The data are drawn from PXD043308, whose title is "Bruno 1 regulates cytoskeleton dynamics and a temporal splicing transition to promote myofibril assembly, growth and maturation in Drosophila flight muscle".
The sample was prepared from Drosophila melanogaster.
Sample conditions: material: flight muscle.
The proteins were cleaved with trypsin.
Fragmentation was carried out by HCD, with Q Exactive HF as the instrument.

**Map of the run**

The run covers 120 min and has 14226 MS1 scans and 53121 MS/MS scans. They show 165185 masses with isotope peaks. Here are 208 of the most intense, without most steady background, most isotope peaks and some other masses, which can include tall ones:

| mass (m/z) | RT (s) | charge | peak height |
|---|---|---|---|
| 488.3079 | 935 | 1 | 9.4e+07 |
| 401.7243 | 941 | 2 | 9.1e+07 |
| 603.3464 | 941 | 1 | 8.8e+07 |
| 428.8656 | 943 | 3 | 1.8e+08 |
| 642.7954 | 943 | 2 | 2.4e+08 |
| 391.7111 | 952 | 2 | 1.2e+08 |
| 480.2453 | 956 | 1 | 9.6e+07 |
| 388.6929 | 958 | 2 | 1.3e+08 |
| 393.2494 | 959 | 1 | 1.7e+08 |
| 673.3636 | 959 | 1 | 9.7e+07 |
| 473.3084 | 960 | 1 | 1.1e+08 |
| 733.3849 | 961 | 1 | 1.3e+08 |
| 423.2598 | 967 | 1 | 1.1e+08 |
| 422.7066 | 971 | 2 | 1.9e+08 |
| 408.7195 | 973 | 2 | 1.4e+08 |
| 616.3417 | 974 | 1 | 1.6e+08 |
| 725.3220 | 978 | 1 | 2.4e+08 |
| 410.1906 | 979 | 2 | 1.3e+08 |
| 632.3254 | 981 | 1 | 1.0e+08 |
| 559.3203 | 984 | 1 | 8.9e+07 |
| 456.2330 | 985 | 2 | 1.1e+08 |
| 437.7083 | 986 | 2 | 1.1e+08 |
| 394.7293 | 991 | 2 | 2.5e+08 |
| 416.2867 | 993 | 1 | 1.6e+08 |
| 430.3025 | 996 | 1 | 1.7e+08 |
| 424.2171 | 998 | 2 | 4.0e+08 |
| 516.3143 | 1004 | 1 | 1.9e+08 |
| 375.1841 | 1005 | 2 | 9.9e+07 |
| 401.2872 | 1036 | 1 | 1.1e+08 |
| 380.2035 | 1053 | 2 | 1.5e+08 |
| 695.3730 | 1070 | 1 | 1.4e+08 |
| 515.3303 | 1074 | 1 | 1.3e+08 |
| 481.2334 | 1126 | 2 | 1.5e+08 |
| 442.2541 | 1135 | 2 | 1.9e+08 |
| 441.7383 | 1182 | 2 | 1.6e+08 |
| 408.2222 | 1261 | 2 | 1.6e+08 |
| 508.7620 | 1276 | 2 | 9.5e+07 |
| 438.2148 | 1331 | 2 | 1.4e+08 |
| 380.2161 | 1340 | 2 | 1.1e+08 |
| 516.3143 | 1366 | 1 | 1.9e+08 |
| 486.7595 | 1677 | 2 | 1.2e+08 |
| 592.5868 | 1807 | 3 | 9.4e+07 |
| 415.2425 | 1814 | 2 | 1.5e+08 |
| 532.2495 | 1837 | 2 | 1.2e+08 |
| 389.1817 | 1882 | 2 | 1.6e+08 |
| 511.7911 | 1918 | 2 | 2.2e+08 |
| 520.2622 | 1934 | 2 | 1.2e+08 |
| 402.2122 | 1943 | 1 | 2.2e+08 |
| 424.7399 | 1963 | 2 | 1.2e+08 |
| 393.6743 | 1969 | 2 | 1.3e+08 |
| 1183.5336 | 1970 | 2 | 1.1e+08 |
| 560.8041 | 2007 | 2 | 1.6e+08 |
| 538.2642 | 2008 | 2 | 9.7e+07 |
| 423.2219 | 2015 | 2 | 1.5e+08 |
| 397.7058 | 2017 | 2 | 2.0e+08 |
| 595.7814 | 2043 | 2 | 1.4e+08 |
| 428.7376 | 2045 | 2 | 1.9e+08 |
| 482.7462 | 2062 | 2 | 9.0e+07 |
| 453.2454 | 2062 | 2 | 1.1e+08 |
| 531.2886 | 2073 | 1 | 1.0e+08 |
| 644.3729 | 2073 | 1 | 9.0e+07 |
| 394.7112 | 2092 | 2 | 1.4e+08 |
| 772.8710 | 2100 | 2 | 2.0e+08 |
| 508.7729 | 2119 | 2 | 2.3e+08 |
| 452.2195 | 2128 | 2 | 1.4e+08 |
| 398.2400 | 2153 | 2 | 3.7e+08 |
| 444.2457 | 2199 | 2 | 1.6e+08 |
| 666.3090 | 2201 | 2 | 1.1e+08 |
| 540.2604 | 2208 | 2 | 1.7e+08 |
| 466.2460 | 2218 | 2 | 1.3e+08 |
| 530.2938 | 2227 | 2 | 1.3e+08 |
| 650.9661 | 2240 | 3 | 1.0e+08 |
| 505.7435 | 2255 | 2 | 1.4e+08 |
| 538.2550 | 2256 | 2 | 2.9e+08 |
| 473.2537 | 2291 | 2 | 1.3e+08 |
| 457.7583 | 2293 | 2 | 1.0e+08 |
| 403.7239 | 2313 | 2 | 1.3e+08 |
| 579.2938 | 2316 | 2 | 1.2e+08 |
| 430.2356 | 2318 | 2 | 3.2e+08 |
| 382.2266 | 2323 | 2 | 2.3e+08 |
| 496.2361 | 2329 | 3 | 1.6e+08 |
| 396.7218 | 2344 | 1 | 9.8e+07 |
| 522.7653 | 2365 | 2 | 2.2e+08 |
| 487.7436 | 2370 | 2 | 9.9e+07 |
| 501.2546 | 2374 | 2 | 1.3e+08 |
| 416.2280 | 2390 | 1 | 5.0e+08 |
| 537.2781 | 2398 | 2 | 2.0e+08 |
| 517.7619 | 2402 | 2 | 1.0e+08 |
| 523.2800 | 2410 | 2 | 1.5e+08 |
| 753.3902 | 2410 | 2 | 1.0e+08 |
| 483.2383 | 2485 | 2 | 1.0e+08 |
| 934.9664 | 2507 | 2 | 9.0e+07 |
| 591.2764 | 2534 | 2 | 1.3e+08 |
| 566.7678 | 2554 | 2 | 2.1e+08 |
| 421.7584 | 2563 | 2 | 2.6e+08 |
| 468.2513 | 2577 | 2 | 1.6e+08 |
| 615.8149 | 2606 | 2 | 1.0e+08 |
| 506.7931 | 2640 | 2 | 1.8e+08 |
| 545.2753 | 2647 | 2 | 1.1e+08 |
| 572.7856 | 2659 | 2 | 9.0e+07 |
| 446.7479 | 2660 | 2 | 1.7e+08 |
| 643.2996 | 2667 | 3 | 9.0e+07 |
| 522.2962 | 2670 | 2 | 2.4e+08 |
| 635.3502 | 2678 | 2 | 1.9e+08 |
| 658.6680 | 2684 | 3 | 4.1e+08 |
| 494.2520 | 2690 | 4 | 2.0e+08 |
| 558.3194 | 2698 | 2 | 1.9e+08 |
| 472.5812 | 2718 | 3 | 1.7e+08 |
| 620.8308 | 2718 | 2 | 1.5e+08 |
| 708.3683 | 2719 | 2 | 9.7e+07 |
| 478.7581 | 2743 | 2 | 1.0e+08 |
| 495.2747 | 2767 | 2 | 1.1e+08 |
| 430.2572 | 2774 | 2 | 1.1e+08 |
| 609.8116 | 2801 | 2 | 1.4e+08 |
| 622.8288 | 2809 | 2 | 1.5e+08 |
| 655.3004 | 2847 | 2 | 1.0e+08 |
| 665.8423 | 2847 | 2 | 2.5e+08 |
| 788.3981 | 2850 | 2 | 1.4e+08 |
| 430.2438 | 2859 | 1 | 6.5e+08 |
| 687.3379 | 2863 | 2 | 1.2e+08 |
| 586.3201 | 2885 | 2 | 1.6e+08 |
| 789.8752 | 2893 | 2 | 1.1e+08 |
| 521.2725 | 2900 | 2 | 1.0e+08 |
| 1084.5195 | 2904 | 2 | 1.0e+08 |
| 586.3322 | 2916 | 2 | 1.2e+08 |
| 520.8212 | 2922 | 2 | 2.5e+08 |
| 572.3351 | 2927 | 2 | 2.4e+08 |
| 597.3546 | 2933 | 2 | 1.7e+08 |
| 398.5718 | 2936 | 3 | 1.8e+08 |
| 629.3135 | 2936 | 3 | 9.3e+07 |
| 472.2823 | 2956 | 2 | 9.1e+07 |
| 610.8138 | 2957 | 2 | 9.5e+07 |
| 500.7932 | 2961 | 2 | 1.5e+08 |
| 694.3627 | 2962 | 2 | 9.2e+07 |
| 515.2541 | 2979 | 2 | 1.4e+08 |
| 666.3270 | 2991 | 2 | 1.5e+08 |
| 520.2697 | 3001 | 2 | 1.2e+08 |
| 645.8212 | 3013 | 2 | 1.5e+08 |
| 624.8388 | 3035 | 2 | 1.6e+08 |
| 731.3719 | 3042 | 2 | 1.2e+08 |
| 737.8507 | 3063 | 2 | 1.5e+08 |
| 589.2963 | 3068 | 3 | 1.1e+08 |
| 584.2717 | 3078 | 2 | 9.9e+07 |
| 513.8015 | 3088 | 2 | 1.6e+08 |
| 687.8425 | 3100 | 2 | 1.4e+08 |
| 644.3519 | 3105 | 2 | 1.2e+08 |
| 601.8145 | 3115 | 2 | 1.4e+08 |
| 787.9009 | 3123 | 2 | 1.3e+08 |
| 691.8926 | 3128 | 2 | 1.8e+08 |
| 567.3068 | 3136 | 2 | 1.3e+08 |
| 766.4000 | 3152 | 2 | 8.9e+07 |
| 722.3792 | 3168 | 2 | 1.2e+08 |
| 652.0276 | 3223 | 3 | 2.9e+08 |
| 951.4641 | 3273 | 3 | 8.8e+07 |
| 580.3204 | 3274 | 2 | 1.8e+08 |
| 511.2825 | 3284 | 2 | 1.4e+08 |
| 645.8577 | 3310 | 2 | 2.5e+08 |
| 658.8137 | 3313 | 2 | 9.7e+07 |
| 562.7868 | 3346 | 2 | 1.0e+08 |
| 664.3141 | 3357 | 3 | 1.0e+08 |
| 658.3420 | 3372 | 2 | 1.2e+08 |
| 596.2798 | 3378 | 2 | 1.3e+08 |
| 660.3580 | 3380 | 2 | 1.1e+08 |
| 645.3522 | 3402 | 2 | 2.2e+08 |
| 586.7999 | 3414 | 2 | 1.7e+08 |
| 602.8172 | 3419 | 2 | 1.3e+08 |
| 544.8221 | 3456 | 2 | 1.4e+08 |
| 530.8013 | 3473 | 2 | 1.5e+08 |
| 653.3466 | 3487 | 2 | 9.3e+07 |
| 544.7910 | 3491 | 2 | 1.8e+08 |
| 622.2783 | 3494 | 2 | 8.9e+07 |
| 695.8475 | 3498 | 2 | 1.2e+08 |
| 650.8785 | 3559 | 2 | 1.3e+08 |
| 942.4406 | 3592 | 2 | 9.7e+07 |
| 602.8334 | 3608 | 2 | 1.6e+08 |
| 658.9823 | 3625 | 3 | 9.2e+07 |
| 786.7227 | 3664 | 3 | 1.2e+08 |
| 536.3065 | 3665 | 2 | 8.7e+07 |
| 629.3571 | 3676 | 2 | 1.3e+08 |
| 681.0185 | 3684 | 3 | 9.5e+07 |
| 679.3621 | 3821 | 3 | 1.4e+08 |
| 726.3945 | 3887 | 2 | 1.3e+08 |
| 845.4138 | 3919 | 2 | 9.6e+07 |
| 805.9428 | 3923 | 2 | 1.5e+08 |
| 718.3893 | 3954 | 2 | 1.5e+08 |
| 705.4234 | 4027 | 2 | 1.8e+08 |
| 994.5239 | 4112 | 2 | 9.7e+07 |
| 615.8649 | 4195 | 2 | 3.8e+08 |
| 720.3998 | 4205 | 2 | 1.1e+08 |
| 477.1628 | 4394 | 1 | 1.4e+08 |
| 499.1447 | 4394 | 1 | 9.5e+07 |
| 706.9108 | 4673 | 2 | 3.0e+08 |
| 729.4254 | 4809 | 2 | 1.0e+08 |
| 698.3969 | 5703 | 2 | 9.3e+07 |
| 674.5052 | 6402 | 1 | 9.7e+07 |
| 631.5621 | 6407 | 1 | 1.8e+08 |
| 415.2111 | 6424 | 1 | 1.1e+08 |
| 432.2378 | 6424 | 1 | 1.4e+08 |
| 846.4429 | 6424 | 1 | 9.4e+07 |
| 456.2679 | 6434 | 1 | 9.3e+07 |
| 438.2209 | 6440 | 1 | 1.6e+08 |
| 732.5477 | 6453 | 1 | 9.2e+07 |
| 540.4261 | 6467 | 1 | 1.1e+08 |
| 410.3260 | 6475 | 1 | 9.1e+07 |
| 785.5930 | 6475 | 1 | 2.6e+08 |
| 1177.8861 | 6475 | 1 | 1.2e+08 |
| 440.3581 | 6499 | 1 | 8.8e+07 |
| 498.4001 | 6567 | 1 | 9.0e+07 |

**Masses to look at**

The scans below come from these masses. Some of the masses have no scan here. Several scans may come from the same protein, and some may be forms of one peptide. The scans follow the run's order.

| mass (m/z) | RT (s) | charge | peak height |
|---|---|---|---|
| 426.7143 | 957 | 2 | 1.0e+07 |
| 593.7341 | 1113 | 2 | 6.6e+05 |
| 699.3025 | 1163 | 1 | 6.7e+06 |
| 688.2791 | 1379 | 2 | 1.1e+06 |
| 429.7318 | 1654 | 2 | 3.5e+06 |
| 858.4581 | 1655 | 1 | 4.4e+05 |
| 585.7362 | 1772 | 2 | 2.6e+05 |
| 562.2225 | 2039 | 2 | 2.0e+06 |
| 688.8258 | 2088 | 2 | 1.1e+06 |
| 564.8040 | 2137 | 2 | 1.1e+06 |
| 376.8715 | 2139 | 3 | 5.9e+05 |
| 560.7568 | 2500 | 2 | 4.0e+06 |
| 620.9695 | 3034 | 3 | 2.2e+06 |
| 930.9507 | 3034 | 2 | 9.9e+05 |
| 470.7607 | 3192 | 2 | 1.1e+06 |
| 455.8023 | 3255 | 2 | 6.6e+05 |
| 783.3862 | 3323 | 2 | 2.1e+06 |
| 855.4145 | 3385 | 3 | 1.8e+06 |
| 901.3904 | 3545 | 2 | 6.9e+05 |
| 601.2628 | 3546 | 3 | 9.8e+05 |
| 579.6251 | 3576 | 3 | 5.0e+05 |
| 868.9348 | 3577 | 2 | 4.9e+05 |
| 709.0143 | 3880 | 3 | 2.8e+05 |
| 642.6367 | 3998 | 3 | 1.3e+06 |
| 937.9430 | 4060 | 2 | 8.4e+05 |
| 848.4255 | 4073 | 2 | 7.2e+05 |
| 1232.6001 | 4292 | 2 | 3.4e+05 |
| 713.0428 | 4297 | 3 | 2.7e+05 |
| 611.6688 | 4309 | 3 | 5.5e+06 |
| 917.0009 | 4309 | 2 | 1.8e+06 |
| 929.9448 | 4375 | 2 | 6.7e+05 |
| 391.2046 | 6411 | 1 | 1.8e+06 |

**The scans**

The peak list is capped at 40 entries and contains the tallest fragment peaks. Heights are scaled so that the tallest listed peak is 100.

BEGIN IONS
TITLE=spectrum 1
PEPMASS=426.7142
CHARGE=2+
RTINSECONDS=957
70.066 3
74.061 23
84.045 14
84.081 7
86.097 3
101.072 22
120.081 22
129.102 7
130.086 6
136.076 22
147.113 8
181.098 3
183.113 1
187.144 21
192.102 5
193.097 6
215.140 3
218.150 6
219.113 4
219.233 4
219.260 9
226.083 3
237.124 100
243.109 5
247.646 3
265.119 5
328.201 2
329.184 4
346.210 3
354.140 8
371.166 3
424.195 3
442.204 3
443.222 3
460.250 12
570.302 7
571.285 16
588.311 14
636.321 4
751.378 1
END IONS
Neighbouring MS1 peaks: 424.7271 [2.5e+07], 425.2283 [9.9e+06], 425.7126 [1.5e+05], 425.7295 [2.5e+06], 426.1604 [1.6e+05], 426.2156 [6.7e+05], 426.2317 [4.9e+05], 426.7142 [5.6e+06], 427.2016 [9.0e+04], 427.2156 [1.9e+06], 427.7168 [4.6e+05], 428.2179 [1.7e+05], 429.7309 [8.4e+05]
Leading candidate: TYQNQAK
P(correct): 99%
Alternative assignments: none close
Peak assignments: a_1 (74.061), immonium Q-NH3 (84.045), immonium K-NH3 (84.081), immonium Q (101.072), y_1-H2O (129.102), y_1-NH3 (130.086), immonium Y (136.076), y_1 (147.113), y_2 (218.150), a_2 (237.124), internal QN (243.109), b_2 (265.119), y_3-H2O (328.201), y_3-NH3 (329.184), y_3 (346.210), internal QNQ (371.166), internal QNQA (442.204), y_4-NH3 (443.222), y_4 (460.250), y_5-NH3 (571.285), y_5 (588.311), y_6 (751.378)

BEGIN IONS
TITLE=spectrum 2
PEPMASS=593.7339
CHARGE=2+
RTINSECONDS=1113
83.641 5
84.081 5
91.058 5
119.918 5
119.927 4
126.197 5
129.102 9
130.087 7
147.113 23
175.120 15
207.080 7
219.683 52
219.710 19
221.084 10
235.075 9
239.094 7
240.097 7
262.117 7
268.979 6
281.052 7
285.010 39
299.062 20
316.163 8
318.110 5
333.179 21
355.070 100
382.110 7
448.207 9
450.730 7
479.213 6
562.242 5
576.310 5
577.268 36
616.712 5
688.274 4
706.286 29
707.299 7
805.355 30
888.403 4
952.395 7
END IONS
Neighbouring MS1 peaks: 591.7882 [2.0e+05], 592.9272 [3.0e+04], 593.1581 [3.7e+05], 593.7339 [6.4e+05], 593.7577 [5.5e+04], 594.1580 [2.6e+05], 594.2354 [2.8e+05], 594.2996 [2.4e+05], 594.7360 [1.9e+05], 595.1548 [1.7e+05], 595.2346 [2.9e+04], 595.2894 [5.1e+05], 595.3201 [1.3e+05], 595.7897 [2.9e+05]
Leading candidate: M[Oxidation]SM[Oxidation]VEEDGEK
P(correct): 99%
Alternative assignments: none close
Peak assignments: immonium K-NH3 (84.081), y_1-H2O (129.102), y_1-NH3 (130.087), y_1 (147.113), a_2 (207.080), b_2 (235.075), b_3-CH4SO (318.110), y_3 (333.179), b_3 (382.110), y_4 (448.207), y_6-H2O (688.274), y_6 (706.286), y_7 (805.355), y_8 (952.395)

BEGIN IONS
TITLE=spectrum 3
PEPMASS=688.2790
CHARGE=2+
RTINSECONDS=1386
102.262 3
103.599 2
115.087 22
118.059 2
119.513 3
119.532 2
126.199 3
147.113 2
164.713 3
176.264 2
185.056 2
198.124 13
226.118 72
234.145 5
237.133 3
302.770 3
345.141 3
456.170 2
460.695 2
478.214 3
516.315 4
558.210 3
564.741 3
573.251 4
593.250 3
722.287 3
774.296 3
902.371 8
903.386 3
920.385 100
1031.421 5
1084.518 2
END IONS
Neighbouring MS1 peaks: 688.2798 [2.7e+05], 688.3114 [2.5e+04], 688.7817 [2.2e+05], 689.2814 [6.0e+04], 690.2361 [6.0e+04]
Leading candidate: DDPQPTEDDESK
P(correct): 99%
Alternative assignments: none close
Peak assignments: y_1 (147.113), internal PQ-CO (198.124), internal PQ (226.118), y_2 (234.145), b_4 (456.170), y_8²⁺ (460.695), y_4 (478.214), y_10-NH3²⁺ (564.741), y_10²⁺ (573.251), y_5 (593.250), y_6 (722.287), y_8-H2O (902.371), y_8 (920.385), y_9-NH3 (1031.421)

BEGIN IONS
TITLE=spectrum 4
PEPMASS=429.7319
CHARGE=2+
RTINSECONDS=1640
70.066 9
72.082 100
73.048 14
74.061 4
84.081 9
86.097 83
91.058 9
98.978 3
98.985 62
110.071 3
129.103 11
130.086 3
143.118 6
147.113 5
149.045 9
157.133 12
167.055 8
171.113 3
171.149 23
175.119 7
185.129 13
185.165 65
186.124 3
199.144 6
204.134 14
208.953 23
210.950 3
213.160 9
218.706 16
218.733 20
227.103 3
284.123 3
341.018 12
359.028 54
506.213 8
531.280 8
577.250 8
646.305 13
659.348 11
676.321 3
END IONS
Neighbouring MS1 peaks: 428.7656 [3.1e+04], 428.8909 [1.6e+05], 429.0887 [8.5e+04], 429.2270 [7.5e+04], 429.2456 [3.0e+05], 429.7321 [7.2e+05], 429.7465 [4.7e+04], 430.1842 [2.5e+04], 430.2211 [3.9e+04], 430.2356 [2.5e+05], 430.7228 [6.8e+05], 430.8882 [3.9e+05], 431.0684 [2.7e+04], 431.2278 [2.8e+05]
Leading candidate: VIDTPEGK
P(correct): 98%
Alternative assignments: none close
Peak assignments: immonium P (70.066), immonium V (72.082), immonium T (74.061), immonium K-NH3 (84.081), immonium L/I (86.097), y_1-H2O (129.103), y_1-NH3 (130.086), y_1 (147.113), a_2 (185.165), y_2-H2O (186.124), y_2 (204.134), b_2 (213.160), internal PE (227.103), internal PEG (284.123), y_5 (531.280), y_6 (646.305)

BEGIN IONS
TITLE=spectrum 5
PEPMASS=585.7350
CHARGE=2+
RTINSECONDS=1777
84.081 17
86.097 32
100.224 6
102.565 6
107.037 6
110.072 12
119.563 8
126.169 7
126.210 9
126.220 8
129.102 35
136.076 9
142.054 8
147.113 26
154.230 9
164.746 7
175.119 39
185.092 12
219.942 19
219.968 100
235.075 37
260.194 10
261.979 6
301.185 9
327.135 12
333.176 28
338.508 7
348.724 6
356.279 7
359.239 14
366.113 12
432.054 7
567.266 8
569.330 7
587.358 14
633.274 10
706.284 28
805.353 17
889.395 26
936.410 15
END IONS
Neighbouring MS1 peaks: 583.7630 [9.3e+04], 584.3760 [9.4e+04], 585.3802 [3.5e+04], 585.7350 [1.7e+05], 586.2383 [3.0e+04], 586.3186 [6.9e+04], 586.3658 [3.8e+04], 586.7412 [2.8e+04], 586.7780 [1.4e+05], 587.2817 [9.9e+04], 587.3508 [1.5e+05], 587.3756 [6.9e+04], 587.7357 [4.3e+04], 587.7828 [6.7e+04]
Against scan 2, this peptide measures about 16.00 Da lighter. Shared peaks include that scan's b_2, y_1, y_3, y_6 and y_7. Shifted by that mass: that scan's b_3 to 366.113, y_8 to 936.410.
Leading candidate: M[Oxidation]SMVEEDGEK
P(correct): 98%
Alternative assignments: none close
Peak assignments: immonium K-NH3 (84.081), y_1-H2O (129.102), y_1 (147.113), b_2 (235.075), y_3 (333.176), b_3 (366.113), y_6 (706.284), y_7 (805.353), y_8 (936.410)

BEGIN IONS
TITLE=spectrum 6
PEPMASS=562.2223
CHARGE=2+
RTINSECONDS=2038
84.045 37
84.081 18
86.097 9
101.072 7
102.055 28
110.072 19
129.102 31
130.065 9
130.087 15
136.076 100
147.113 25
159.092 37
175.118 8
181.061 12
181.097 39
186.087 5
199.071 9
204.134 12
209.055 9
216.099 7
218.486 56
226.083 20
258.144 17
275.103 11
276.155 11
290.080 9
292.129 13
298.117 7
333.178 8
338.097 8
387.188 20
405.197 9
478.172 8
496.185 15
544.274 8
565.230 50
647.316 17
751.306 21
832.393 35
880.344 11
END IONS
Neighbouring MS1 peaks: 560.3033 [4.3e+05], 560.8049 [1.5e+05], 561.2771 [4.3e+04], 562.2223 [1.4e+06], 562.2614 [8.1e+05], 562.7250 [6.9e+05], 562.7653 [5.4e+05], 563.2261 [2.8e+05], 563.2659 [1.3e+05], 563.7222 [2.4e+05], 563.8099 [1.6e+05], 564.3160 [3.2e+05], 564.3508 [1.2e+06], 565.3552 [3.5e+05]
Leading candidate: ENEWC[Carbamidomethyl]EEK
P(correct): 99%
Alternative assignments: none close
Peak assignments: immonium E-H2O (84.045), immonium K-NH3 (84.081), a_1 (102.055), y_1-H2O (129.102), y_1-NH3 (130.087), y_1 (147.113), immonium W (159.092), a_2 (216.099), b_2-H2O (226.083), y_2-H2O (258.144), y_2 (276.155), y_3-H2O (387.188), y_3 (405.197), y_4 (565.230), y_5 (751.306), y_6 (880.344)

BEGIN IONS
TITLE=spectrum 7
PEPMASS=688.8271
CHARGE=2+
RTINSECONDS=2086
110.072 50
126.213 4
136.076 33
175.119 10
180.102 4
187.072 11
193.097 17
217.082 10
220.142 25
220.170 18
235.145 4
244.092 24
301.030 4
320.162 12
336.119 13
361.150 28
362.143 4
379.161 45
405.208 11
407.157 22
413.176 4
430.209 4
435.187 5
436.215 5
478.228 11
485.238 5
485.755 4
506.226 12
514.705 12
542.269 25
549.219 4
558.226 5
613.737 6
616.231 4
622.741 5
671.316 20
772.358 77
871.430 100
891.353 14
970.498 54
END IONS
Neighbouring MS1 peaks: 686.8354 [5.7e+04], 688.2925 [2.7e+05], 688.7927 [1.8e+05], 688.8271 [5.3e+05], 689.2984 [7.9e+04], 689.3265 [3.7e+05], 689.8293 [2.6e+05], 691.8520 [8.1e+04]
Leading candidate: ADGYVVTEHTER
P(correct): 99%
Alternative assignments: none close
Peak assignments: immonium H (110.072), immonium Y (136.076), y_1 (175.119), b_2 (187.072), b_3 (244.092), internal GYV (320.162), internal DGY (336.119), a_4 (379.161), y_3 (405.208), b_4 (407.157), internal DGYV (435.187), y_7²⁺ (436.215), a_5 (478.228), y_8²⁺ (485.755), b_5 (506.226), y_4 (542.269), y_5 (671.316), y_6 (772.358), y_7 (871.430), y_8 (970.498)

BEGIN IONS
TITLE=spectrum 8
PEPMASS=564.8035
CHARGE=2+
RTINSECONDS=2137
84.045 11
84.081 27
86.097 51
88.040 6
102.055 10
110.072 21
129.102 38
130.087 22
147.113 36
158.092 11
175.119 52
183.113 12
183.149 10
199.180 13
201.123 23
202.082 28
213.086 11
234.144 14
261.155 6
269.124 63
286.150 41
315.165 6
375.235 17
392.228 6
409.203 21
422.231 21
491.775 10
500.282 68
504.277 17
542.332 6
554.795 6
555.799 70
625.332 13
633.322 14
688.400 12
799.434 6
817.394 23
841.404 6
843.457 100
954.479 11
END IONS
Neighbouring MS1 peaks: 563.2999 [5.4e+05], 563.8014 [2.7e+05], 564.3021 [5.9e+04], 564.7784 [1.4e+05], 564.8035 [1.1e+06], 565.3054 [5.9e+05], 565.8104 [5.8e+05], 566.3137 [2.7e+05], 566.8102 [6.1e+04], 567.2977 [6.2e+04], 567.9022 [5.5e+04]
Leading candidate: ERPIEESLR
P(correct): 99%
Alternative assignments: none close
Peak assignments: immonium E-H2O (84.045), immonium L/I (86.097), a_1 (102.055), y_1-NH3 (158.092), y_1 (175.119), internal SL-H2O (183.113), internal SL (201.123), b_2-NH3 (269.124), b_2 (286.150), y_3 (375.235), y_7²⁺ (422.231), y_8²⁺ (500.282), y_4 (504.277), parent-H2O²⁺ (555.799), b_5 (625.332), y_5 (633.322), b_7 (841.404), y_7 (843.457), b_8 (954.479)

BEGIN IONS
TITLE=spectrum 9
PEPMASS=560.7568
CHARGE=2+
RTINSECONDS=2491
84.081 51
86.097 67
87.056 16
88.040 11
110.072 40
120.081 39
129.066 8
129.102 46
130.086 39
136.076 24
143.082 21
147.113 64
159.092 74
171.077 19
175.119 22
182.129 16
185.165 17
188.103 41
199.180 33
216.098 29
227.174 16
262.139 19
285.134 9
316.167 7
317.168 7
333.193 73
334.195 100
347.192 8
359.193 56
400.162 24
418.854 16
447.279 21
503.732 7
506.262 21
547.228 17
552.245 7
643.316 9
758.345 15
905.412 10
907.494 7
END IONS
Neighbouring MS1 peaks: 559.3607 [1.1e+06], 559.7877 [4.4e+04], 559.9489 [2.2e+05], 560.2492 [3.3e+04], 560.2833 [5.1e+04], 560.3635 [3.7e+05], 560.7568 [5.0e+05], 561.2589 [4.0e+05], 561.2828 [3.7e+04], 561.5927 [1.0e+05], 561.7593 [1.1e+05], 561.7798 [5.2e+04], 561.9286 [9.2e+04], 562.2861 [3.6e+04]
Leading candidate: NTFDHFPDK
P(correct): 99%
Alternative assignments: none close
Peak assignments: immonium K-NH3 (84.081), a_1 (87.056), immonium D (88.040), immonium H (110.072), immonium F (120.081), y_1-H2O (129.102), y_1-NH3 (130.086), y_1 (147.113), a_2 (188.103), b_2 (216.098), y_2 (262.139), y_3 (359.193), internal FDH (400.162), y_8²⁺ (503.732), y_4 (506.262), internal FDHF (547.228), parent-NH3²⁺ (552.245), y_5 (643.316), y_6 (758.345), y_7 (905.412)

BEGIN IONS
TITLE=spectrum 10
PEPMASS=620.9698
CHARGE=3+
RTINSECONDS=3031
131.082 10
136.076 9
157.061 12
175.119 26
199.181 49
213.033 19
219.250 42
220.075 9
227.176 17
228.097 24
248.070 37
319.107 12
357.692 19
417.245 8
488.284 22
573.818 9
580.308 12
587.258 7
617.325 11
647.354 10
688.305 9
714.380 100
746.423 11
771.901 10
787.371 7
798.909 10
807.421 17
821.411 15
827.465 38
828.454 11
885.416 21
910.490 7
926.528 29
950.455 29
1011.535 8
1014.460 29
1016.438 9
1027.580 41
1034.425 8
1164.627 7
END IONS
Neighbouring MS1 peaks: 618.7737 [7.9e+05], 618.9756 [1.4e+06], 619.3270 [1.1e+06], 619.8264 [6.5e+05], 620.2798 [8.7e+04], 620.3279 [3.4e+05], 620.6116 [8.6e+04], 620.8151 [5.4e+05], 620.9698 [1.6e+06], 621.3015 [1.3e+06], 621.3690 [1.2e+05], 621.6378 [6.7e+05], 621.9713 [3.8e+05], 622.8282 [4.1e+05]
Leading candidate: SC[Carbamidomethyl]AYTNHTVLPEALER
P(correct): 99%
Alternative assignments: none close
Peak assignments: immonium Y (136.076), y_1 (175.119), a_2 (220.075), b_2 (248.070), b_3 (319.107), y_6²⁺ (357.692), y_3 (417.245), y_4 (488.284), y_10-H2O²⁺ (573.818), y_5 (617.325), y_6 (714.380), y_13²⁺ (771.901), y_14-NH3²⁺ (798.909), y_14²⁺ (807.421), y_7 (827.465), y_8 (926.528), b_9-H2O (1016.438), y_9 (1027.580), b_9 (1034.425), y_10 (1164.627)

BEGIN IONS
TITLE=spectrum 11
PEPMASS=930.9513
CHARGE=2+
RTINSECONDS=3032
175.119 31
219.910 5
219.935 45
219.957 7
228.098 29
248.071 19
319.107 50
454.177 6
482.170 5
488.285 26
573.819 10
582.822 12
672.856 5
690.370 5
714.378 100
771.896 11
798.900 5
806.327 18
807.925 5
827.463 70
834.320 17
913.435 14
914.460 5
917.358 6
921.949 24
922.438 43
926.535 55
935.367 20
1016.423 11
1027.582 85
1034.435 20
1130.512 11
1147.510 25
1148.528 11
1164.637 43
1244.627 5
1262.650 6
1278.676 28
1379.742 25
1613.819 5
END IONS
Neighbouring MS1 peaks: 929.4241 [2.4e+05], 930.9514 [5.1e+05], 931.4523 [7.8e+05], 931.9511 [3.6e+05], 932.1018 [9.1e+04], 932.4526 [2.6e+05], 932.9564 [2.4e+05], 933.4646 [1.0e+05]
The same neutral mass as scan 10, in a different charge state and at about the same time. Shared peaks include that scan's y_1, y_4, y_6, y_7, y_8, y_9, y_10 and y_13²⁺.
Leading candidate: SC[Carbamidomethyl]AYTNHTVLPEALER
P(correct): 99%
Alternative assignments: none close
Peak assignments: y_1 (175.119), b_2 (248.071), b_3 (319.107), a_4 (454.177), b_4 (482.170), y_4 (488.285), y_10-H2O²⁺ (573.819), y_10²⁺ (582.822), y_12²⁺ (690.370), y_6 (714.378), y_13²⁺ (771.896), y_14-NH3²⁺ (798.900), a_7 (806.327), y_7 (827.463), b_7 (834.320), b_8-H2O (917.358), parent-H2O²⁺ (921.949), parent-NH3²⁺ (922.438), y_8 (926.535), b_8 (935.367), b_9-H2O (1016.423), y_9 (1027.582), b_9 (1034.435), b_10-NH3 (1130.512), b_10 (1147.510), y_10 (1164.637), y_11 (1278.676), y_12 (1379.742), y_14 (1613.819)

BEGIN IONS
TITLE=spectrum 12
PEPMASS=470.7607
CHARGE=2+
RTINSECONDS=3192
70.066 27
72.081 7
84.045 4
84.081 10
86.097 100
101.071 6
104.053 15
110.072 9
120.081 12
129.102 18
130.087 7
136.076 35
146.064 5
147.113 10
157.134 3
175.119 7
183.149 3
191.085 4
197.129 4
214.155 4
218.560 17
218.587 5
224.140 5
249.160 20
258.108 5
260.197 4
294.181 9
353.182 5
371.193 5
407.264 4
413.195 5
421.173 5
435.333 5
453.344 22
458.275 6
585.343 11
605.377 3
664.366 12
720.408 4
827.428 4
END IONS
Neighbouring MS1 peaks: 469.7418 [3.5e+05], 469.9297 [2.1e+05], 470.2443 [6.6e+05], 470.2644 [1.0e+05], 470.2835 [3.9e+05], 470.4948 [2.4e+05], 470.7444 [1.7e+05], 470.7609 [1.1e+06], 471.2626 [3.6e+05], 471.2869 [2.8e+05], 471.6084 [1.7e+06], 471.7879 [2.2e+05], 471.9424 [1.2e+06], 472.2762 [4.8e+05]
Leading candidate: LYEQLFK
P(correct): 99%
Alternative assignments: none close
Peak assignments: immonium E-H2O (84.045), immonium K-NH3 (84.081), immonium L/I (86.097), immonium Q (101.071), immonium F (120.081), y_1-H2O (129.102), y_1-NH3 (130.087), immonium Y (136.076), y_1 (147.113), a_2 (249.160), internal EQ (258.108), y_2 (294.181), internal EQL-H2O (353.182), internal EQL (371.193), y_3 (407.264), internal YEQ (421.173), y_5 (664.366), y_6 (827.428)

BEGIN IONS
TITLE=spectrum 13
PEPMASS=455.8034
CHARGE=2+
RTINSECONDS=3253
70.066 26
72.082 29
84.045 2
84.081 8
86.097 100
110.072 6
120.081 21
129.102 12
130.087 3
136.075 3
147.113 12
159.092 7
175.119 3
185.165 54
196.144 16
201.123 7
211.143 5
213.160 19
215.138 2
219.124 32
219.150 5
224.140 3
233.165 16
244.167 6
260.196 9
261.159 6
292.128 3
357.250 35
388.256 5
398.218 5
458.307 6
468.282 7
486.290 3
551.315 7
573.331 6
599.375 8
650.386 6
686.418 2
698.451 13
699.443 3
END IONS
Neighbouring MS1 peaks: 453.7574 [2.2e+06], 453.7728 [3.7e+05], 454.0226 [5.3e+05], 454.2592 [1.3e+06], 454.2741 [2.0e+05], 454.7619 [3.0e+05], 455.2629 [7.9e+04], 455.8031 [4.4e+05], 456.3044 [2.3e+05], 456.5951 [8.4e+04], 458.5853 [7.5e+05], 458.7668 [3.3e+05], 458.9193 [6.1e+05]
Leading candidate: LVVLEPLK
P(correct): 99%
Alternative assignments: none close
Peak assignments: immonium P (70.066), immonium V (72.082), immonium E-H2O (84.045), immonium K-NH3 (84.081), immonium L/I (86.097), y_1-H2O (129.102), y_1-NH3 (130.087), y_1 (147.113), a_2 (185.165), internal PL (211.143), b_2 (213.160), y_2 (260.196), y_3 (357.250), y_4-H2O (468.282), y_4 (486.290), y_5 (599.375), y_6 (698.451)

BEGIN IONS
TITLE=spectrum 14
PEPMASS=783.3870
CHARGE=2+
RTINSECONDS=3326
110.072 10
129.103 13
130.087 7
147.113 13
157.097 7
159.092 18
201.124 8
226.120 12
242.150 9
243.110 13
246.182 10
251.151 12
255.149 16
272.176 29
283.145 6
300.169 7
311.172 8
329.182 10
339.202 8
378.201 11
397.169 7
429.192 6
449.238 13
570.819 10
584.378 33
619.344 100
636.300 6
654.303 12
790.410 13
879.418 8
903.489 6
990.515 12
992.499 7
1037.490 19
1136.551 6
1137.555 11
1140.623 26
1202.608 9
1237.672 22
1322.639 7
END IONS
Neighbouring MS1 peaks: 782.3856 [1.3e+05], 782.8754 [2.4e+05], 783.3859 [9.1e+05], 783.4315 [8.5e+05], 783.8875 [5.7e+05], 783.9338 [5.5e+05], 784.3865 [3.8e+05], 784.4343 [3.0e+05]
Leading candidate: WLEM[Oxidation]SINNIASSGK
P(correct): 99%
Alternative assignments: none close
Peak assignments: y_1-H2O (129.103), y_1-NH3 (130.087), y_1 (147.113), immonium W (159.092), a_2 (272.176), b_2 (300.169), y_4 (378.201), y_5 (449.238), y_8 (790.410), y_9 (903.489), y_10 (990.515), y_11 (1137.555), y_12-CH4SO (1202.608)
Probable second peptide in the scan: AGLSPPSDASVPQIVK/2 at m/z 783.43, with b_3 (242.150), y_2 (246.182), b_4 (329.182), y_5 (584.378), y_11 (1140.623), y_12 (1237.672)

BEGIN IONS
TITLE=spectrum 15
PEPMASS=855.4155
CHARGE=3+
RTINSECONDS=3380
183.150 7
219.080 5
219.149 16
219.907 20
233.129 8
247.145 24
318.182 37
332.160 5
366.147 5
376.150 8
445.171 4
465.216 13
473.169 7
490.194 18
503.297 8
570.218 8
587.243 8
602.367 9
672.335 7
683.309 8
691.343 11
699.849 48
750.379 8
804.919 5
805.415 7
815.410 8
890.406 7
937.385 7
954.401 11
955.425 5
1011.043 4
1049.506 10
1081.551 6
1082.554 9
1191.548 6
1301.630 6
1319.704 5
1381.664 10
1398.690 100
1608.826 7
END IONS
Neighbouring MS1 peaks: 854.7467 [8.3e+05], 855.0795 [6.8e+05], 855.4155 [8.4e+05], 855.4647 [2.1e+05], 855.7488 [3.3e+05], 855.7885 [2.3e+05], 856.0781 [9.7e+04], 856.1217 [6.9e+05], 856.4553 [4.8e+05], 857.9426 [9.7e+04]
Leading candidate: VFAM[Oxidation]PYDNPIPGYNNNHVNTLR picked at isotope +2
P(correct): 90%
Alternative assignments: none close
Peak assignments: internal AM[Oxidation] (219.080), a_2 (219.149), b_2 (247.145), b_3 (318.182), internal FAM[Oxidation] (366.147), internal PYD (376.150), b_4 (465.216), internal PYDN (490.194), y_4 (503.297), internal PYDNP (587.243), y_5 (602.367), y_12-NH3²⁺ (691.343), y_12²⁺ (699.849), y_14²⁺ (804.919), y_14²⁺ iso1 (805.415), b_8-CH4SO (890.406), b_8-NH3 (937.385), b_8 (954.401), y_18²⁺ (1049.506), y_9 (1081.551), y_9 iso1 (1082.554), y_11 (1301.630), y_12-NH3 (1381.664), y_12 (1398.690), y_14 (1608.826)

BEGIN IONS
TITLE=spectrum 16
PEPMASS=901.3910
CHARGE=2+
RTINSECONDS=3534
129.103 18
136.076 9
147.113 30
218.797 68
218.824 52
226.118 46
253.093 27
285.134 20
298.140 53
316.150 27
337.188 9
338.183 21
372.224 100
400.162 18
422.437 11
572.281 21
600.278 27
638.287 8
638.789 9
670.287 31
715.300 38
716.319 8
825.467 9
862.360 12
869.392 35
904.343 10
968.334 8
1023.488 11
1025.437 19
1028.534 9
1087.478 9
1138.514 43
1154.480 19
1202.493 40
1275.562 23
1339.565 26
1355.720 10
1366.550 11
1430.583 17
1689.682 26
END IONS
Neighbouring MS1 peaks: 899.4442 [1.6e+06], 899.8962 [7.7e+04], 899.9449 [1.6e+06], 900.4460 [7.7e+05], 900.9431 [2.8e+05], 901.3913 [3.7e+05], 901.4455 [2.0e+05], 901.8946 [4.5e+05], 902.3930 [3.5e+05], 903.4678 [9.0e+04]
Leading candidate: DSLFHDFYEM[Oxidation]EPQK
P(correct): 99%
Alternative assignments: none close
Peak assignments: y_1-H2O (129.103), immonium Y (136.076), y_1 (147.113), internal PQ (226.118), internal HD (253.093), internal FH (285.134), b_3-H2O (298.140), b_3 (316.150), y_3 (372.224), internal FHD (400.162), a_5 (572.281), b_5 (600.278), y_10-CH4SO²⁺ (638.287), y_10-CH4SO²⁺ iso1 (638.789), y_10²⁺ (670.287), b_6 (715.300), parent-CH4SO²⁺ (869.392), b_8 (1025.437), y_8 (1087.478), b_9 (1154.480), y_10-CH4SO (1275.562), y_10 (1339.565), b_11-CH4SO (1366.550)

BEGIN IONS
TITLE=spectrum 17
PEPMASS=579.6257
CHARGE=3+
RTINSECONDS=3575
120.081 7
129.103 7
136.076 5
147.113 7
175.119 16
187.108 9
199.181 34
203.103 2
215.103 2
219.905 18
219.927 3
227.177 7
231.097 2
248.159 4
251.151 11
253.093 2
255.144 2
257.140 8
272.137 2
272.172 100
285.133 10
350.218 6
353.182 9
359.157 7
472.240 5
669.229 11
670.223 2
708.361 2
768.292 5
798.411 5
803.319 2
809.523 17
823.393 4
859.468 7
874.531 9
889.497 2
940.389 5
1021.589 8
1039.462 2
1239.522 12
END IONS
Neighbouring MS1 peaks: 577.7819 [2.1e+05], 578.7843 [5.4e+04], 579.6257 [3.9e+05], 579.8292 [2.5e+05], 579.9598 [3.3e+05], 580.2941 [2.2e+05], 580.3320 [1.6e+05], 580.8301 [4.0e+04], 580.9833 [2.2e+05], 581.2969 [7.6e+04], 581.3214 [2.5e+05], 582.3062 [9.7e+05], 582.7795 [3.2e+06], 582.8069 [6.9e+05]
Leading candidate: LITEQIVHDWDDPR
P(correct): 90%
Alternative assignments: none close
Peak assignments: y_1 (175.119), a_2 (199.181), internal TE-CO (203.103), b_2 (227.177), internal TE (231.097), internal HD (253.093), y_2-NH3 (255.144), y_2 (272.172), internal IVH (350.218), internal TEQ (359.157), internal ITEQ (472.240), y_7 (940.389), y_8 (1039.462)

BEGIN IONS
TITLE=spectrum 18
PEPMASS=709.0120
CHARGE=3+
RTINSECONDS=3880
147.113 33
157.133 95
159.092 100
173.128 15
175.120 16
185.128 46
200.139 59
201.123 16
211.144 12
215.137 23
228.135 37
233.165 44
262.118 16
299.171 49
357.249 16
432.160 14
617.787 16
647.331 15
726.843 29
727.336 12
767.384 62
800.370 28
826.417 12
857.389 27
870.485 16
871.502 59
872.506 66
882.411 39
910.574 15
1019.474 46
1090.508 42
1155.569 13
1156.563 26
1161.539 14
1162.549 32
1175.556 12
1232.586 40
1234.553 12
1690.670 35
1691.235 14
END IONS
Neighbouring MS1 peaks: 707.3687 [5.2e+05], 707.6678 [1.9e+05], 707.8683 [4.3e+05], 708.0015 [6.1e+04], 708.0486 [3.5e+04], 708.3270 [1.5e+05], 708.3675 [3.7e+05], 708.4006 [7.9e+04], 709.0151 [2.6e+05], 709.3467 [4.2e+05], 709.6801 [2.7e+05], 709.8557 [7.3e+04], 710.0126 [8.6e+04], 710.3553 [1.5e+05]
Leading candidate: AININFGYAAAHDGVC[Carbamidomethyl]YLR
P(correct): 99%
Alternative assignments: none close
Peak assignments: a_2 (157.133), y_1 (175.120), b_2 (185.128), internal IN-CO (200.139), internal IN (228.135), internal NF (262.118), b_3 (299.171), y_13²⁺ (726.843), y_6 (767.384), y_14²⁺ (800.370), y_15²⁺ (857.389), y_7 (882.411), y_8 (1019.474), y_9 (1090.508), y_10 (1161.539), y_11 (1232.586)

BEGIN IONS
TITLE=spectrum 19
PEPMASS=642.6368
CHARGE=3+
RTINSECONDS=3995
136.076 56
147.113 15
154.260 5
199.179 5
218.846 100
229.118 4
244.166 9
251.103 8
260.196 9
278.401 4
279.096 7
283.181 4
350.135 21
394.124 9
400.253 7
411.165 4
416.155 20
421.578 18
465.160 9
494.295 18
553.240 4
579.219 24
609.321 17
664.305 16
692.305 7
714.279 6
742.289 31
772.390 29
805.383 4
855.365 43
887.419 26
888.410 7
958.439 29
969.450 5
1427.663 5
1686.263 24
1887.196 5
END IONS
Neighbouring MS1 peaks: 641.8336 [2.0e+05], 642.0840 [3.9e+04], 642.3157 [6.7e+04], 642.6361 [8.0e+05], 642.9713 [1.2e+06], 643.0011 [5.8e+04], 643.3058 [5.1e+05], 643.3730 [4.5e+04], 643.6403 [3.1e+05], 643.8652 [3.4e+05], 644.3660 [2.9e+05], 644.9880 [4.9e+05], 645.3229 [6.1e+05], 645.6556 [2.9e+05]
Leading candidate: YDHYYLLADYDAYIK
P(correct): 99%
Alternative assignments: none close
Peak assignments: immonium Y (136.076), y_1 (147.113), a_2 (251.103), y_2 (260.196), b_2 (279.096), internal ADY (350.135), internal DYD (394.124), b_3 (416.155), internal ADYD (465.160), y_4 (494.295), b_4 (579.219), y_5 (609.321), b_5 (742.289), y_6 (772.390), b_6 (855.365), y_7 (887.419), y_8 (958.439)

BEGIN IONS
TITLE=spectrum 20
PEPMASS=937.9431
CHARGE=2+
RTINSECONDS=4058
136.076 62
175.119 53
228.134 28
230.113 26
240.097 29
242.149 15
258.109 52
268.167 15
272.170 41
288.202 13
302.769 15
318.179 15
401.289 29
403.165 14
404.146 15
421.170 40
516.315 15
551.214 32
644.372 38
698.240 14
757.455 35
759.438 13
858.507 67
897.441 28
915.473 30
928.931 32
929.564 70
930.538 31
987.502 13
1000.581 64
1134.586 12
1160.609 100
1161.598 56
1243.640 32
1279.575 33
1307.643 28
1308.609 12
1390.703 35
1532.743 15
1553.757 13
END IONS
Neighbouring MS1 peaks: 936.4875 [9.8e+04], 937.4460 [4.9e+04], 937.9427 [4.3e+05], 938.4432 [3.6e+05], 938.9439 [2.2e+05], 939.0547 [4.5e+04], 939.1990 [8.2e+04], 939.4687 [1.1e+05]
Leading candidate: QEYFM[Oxidation]C[Carbamidomethyl]AATLQDIIR
P(correct): 99%
Alternative assignments: none close
Peak assignments: immonium Y (136.076), y_1 (175.119), a_2 (230.113), b_2-H2O (240.097), internal LQ (242.149), b_2 (258.109), y_2 (288.202), y_3 (401.289), b_3-H2O (403.165), b_3-NH3 (404.146), b_3 (421.170), y_4 (516.315), b_4-NH3 (551.214), y_5 (644.372), b_5-NH3 (698.240), y_6 (757.455), y_7 (858.507), parent-H2O²⁺ (928.931), y_9 (1000.581), y_10 (1160.609), y_11-CH4SO (1243.640), y_11 (1307.643)

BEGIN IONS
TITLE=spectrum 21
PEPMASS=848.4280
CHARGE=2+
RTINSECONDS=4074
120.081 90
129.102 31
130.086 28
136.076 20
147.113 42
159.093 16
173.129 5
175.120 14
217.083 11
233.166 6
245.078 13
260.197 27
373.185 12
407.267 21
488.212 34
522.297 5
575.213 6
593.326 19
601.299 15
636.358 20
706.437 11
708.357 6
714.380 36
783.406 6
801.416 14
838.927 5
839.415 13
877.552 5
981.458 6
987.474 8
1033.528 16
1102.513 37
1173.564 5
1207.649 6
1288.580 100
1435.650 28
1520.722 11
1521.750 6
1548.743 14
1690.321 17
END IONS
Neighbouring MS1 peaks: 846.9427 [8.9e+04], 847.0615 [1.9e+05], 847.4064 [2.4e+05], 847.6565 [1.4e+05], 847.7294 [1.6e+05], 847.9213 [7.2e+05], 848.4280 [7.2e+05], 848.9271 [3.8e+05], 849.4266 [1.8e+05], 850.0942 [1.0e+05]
Leading candidate: RTDDIISWDADFLK picked at isotope +1
P(correct): 99%
Alternative assignments: none close
Peak assignments: immonium F (120.081), y_1-H2O (129.102), y_1-NH3 (130.086), y_1 (147.113), immonium W (159.093), internal TD (217.083), y_2 (260.197), b_3 (373.185), y_3 (407.267), b_4 (488.212), y_4 (522.297), y_5 (593.326), b_5 (601.299), y_6 (708.357), b_6 (714.380), b_7-H2O (783.406), b_7 (801.416), parent-H2O²⁺ (838.927), parent-NH3²⁺ (839.415), y_8 (981.458), b_8 (987.474), b_9 (1102.513), b_10 (1173.564), y_10 (1207.649), b_11 (1288.580), b_12 (1435.650), y_13-H2O (1520.722), b_13 (1548.743)

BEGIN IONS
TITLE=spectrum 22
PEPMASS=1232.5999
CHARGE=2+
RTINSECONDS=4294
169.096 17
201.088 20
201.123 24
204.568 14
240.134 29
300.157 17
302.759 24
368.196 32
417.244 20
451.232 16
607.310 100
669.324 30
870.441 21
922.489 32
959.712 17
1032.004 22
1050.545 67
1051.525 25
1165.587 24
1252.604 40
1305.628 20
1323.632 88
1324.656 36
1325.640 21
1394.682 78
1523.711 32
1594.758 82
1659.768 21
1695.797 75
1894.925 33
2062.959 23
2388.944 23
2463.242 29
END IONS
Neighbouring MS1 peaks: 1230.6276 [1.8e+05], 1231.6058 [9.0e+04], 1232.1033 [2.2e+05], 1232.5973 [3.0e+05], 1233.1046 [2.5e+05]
Leading candidate: AEVTPAAQTAEAASDGATTISELMK picked at isotope +1
P(correct): 99%
Alternative assignments: none close
Peak assignments: internal PA (169.096), b_2 (201.088), internal VT (201.123), internal PAA (240.134), b_3 (300.157), y_5 (607.310), y_8 (922.489), y_21²⁺ (1032.004), y_10 (1050.545), b_11-H2O (1051.525), y_11 (1165.587), y_12 (1252.604), y_13-H2O (1305.628), y_13 (1323.632), y_14 (1394.682), y_15 (1523.711), y_16 (1594.758), y_17 (1695.797), y_19 (1894.925), y_21 (2062.959)

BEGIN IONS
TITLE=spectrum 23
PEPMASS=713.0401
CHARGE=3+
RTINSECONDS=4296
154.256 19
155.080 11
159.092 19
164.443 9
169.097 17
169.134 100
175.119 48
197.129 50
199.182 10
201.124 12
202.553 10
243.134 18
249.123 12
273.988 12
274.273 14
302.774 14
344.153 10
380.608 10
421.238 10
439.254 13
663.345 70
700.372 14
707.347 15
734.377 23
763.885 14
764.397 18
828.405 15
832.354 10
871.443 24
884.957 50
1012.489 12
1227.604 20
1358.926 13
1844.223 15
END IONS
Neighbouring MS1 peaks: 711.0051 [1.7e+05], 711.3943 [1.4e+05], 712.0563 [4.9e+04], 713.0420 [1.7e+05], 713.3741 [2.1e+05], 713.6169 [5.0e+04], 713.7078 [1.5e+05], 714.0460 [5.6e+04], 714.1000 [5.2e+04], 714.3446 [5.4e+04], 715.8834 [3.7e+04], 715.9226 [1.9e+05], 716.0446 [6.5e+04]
Leading candidate: ATPVIELWNLEHAPYLDR
P(correct): 99%
Alternative assignments: none close
Peak assignments: b_2-H2O (155.080), immonium W (159.092), internal AP (169.097), internal PV-CO (169.134), y_1 (175.119), internal PV (197.129), internal IE (243.134), internal PVIE (439.254), y_5 (663.345), y_11²⁺ (707.347), y_6 (734.377), y_12²⁺ (763.885), y_13²⁺ (828.405), y_7 (871.443), y_14²⁺ (884.957), y_10 (1227.604)

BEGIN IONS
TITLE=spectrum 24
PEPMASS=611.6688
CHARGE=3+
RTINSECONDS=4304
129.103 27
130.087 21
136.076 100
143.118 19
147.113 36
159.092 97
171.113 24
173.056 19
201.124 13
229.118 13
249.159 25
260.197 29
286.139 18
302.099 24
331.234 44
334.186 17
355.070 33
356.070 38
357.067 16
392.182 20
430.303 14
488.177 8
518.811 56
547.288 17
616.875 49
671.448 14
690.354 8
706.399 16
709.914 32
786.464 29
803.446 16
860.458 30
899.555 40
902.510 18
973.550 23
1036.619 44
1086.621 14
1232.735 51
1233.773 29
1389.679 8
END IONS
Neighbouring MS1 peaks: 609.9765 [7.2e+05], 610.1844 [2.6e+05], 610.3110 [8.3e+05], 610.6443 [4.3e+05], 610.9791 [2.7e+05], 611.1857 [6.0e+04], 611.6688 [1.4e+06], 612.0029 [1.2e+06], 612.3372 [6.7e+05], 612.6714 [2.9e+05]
Leading candidate: IGDEWPVHLDQLVALK
P(correct): 99%
Alternative assignments: none close
Peak assignments: y_1-H2O (129.103), y_1-NH3 (130.087), a_2 (143.118), y_1 (147.113), immonium W (159.092), b_2 (171.113), internal GD (173.056), internal LD-CO (201.124), internal LD (229.118), y_2 (260.197), b_3 (286.139), internal GDE (302.099), y_3 (331.234), internal PVH (334.186), y_4 (430.303), internal GDEW (488.177), y_9²⁺ (518.811), y_11²⁺ (616.875), y_6 (671.448), internal PVHLDQ (690.354), y_12²⁺ (709.914), y_7 (786.464), y_15²⁺ (860.458), y_8 (899.555), y_9 (1036.619), y_11 (1232.735)

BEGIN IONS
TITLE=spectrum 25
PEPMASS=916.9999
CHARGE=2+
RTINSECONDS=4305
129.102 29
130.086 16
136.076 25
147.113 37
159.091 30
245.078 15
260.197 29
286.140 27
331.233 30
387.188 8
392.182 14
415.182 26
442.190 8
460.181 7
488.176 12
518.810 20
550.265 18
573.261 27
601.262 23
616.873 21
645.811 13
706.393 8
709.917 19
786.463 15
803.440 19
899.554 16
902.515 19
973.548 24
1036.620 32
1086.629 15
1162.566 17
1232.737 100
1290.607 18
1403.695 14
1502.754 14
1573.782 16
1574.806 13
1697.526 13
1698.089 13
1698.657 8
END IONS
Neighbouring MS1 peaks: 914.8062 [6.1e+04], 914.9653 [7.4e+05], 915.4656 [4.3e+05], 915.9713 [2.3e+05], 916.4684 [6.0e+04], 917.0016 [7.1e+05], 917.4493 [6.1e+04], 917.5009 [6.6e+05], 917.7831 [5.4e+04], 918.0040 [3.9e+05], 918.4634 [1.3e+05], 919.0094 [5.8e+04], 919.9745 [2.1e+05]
The same neutral mass as scan 24, in a different charge state and at about the same time. Shared peaks include scan 24's y_3, y_7, y_8, y_9, y_9²⁺, y_11, y_11²⁺ and y_12²⁺.
Leading candidate: IGDEWPVHLDQLVALK
P(correct): 99%
Alternative assignments: none close
Peak assignments: y_1-H2O (129.102), y_1-NH3 (130.086), y_1 (147.113), immonium W (159.091), internal DE (245.078), y_2 (260.197), b_3 (286.140), y_3 (331.233), a_4 (387.188), b_4 (415.182), internal GDEW (488.176), y_9²⁺ (518.810), b_5 (601.262), y_11²⁺ (616.873), b_11²⁺ (645.811), y_12²⁺ (709.917), y_7 (786.463), y_8 (899.554), y_9 (1036.620), b_10 (1162.566), y_11 (1232.737), b_11 (1290.607), b_12 (1403.695), b_13 (1502.754), b_14 (1573.782)

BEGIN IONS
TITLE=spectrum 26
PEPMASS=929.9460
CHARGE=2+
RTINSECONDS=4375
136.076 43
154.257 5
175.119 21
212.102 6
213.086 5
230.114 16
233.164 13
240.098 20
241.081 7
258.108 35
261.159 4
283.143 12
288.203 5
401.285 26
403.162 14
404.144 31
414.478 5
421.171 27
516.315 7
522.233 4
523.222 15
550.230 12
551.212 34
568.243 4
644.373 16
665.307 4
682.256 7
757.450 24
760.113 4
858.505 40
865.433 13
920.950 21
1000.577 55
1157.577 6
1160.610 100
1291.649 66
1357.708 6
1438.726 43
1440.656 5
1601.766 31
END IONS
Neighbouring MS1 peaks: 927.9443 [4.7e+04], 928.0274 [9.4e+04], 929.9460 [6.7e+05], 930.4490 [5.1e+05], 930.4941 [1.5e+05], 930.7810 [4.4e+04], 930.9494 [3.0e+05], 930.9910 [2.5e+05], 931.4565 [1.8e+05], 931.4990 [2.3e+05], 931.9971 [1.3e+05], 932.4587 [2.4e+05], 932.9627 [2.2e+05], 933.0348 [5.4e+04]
Against scan 20, the neutral mass is about 15.99 Da lighter. The peaks in common include that scan's y_2, y_3, y_4, y_5, y_6, y_7, y_9 and y_10. Moved by the same mass: that scan's y_11 to 1291.649.
Leading candidate: QEYFMC[Carbamidomethyl]AATLQDIIR
P(correct): 99%
Alternative assignments: none close
Peak assignments: immonium Y (136.076), y_1 (175.119), a_2 (230.114), b_2-H2O (240.098), b_2-NH3 (241.081), b_2 (258.108), y_2 (288.203), y_3 (401.285), b_3-H2O (403.162), b_3-NH3 (404.144), b_3 (421.171), y_4 (516.315), b_4-H2O (550.230), b_4-NH3 (551.212), b_4 (568.243), y_5 (644.373), b_5-NH3 (682.256), y_6 (757.450), y_7 (858.505), parent-H2O²⁺ (920.950), y_9 (1000.577), y_10 (1160.610), y_11 (1291.649), y_12 (1438.726), y_13 (1601.766)

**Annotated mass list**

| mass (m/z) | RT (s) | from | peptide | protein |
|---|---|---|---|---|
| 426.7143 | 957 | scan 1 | TYQNQAK | Glyp |
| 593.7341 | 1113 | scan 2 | M[Oxidation]SM[Oxidation]VEEDGEK | Glyp |
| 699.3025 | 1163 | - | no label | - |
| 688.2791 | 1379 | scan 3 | DDPQPTEDDESK | SkpA |
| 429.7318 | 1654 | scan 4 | VIDTPEGK | Glyp |
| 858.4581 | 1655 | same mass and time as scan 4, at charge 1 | VIDTPEGK | Glyp |
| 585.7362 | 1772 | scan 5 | M[Oxidation]SMVEEDGEK | Glyp |
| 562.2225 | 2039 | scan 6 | ENEWC[Carbamidomethyl]EEK | SkpA |
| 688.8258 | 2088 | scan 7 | ADGYVVTEHTER | GlnRS |
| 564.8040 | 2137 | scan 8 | ERPIEESLR | GlnRS |
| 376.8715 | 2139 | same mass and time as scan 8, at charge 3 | ERPIEESLR | GlnRS |
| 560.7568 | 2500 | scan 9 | NTFDHFPDK | Glyp |
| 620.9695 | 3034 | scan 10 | SC[Carbamidomethyl]AYTNHTVLPEALER | Glyp |
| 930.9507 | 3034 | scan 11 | SC[Carbamidomethyl]AYTNHTVLPEALER | Glyp |
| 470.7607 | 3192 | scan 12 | LYEQLFK | GlnRS |
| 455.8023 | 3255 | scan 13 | LVVLEPLK | GlnRS |
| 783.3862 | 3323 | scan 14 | WLEM[Oxidation]SINNIASSGK | Glyp |
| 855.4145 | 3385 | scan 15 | VFAM[Oxidation]PYDNPIPGYNNNHVNTLR picked at isotope +2 | Glyp |
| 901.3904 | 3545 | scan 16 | DSLFHDFYEM[Oxidation]EPQK | Glyp |
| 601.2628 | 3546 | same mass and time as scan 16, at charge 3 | DSLFHDFYEM[Oxidation]EPQK | Glyp |
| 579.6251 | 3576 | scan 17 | LITEQIVHDWDDPR | GlnRS |
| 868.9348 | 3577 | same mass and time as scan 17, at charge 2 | LITEQIVHDWDDPR | GlnRS |
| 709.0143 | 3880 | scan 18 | AININFGYAAAHDGVC[Carbamidomethyl]YLR | GlnRS |
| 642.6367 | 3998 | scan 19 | YDHYYLLADYDAYIK | Glyp |
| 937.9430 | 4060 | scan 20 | QEYFM[Oxidation]C[Carbamidomethyl]AATLQDIIR | Glyp |
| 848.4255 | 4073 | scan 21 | RTDDIISWDADFLK picked at isotope +1 | SkpA |
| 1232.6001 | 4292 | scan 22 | AEVTPAAQTAEAASDGATTISELMK picked at isotope +1 | GlnRS |
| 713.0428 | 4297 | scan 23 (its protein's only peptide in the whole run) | ATPVIELWNLEHAPYLDR | l(3)72Dn (rests on one peptide) |
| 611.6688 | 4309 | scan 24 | IGDEWPVHLDQLVALK | Glyp |
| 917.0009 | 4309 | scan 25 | IGDEWPVHLDQLVALK | Glyp |
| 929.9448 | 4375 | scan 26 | QEYFMC[Carbamidomethyl]AATLQDIIR | Glyp |
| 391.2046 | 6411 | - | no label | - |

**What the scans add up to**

- Scans 1, 2, 4, 5, 9, 10, 11, 14, 15, 16, 19, 20, 24, 25 and 26: 11 peptides of Glycogen phosphorylase (Glyp, Q9XTL9). These scans cover residues 207-214, 222-243, 296-310, 325-333, 372-387, 429-438, 466-479, 508-523, 769-783 and 791-811 of its 844 residues.
- Scans 3, 6 and 21: 3 peptides of GEO01111p1 (SkpA, O77430). These scans cover residues 66-77, 80-93 and 155-162 of its 162 residues.
- Scans 7, 8, 12, 13, 17, 18 and 22: 7 peptides of Probable glutamine--tRNA ligase (GlnRS, Q9Y105). These scans cover residues 205-229, 243-254, 286-304, 380-388, 505-518, 572-579 and 695-701 of its 778 residues.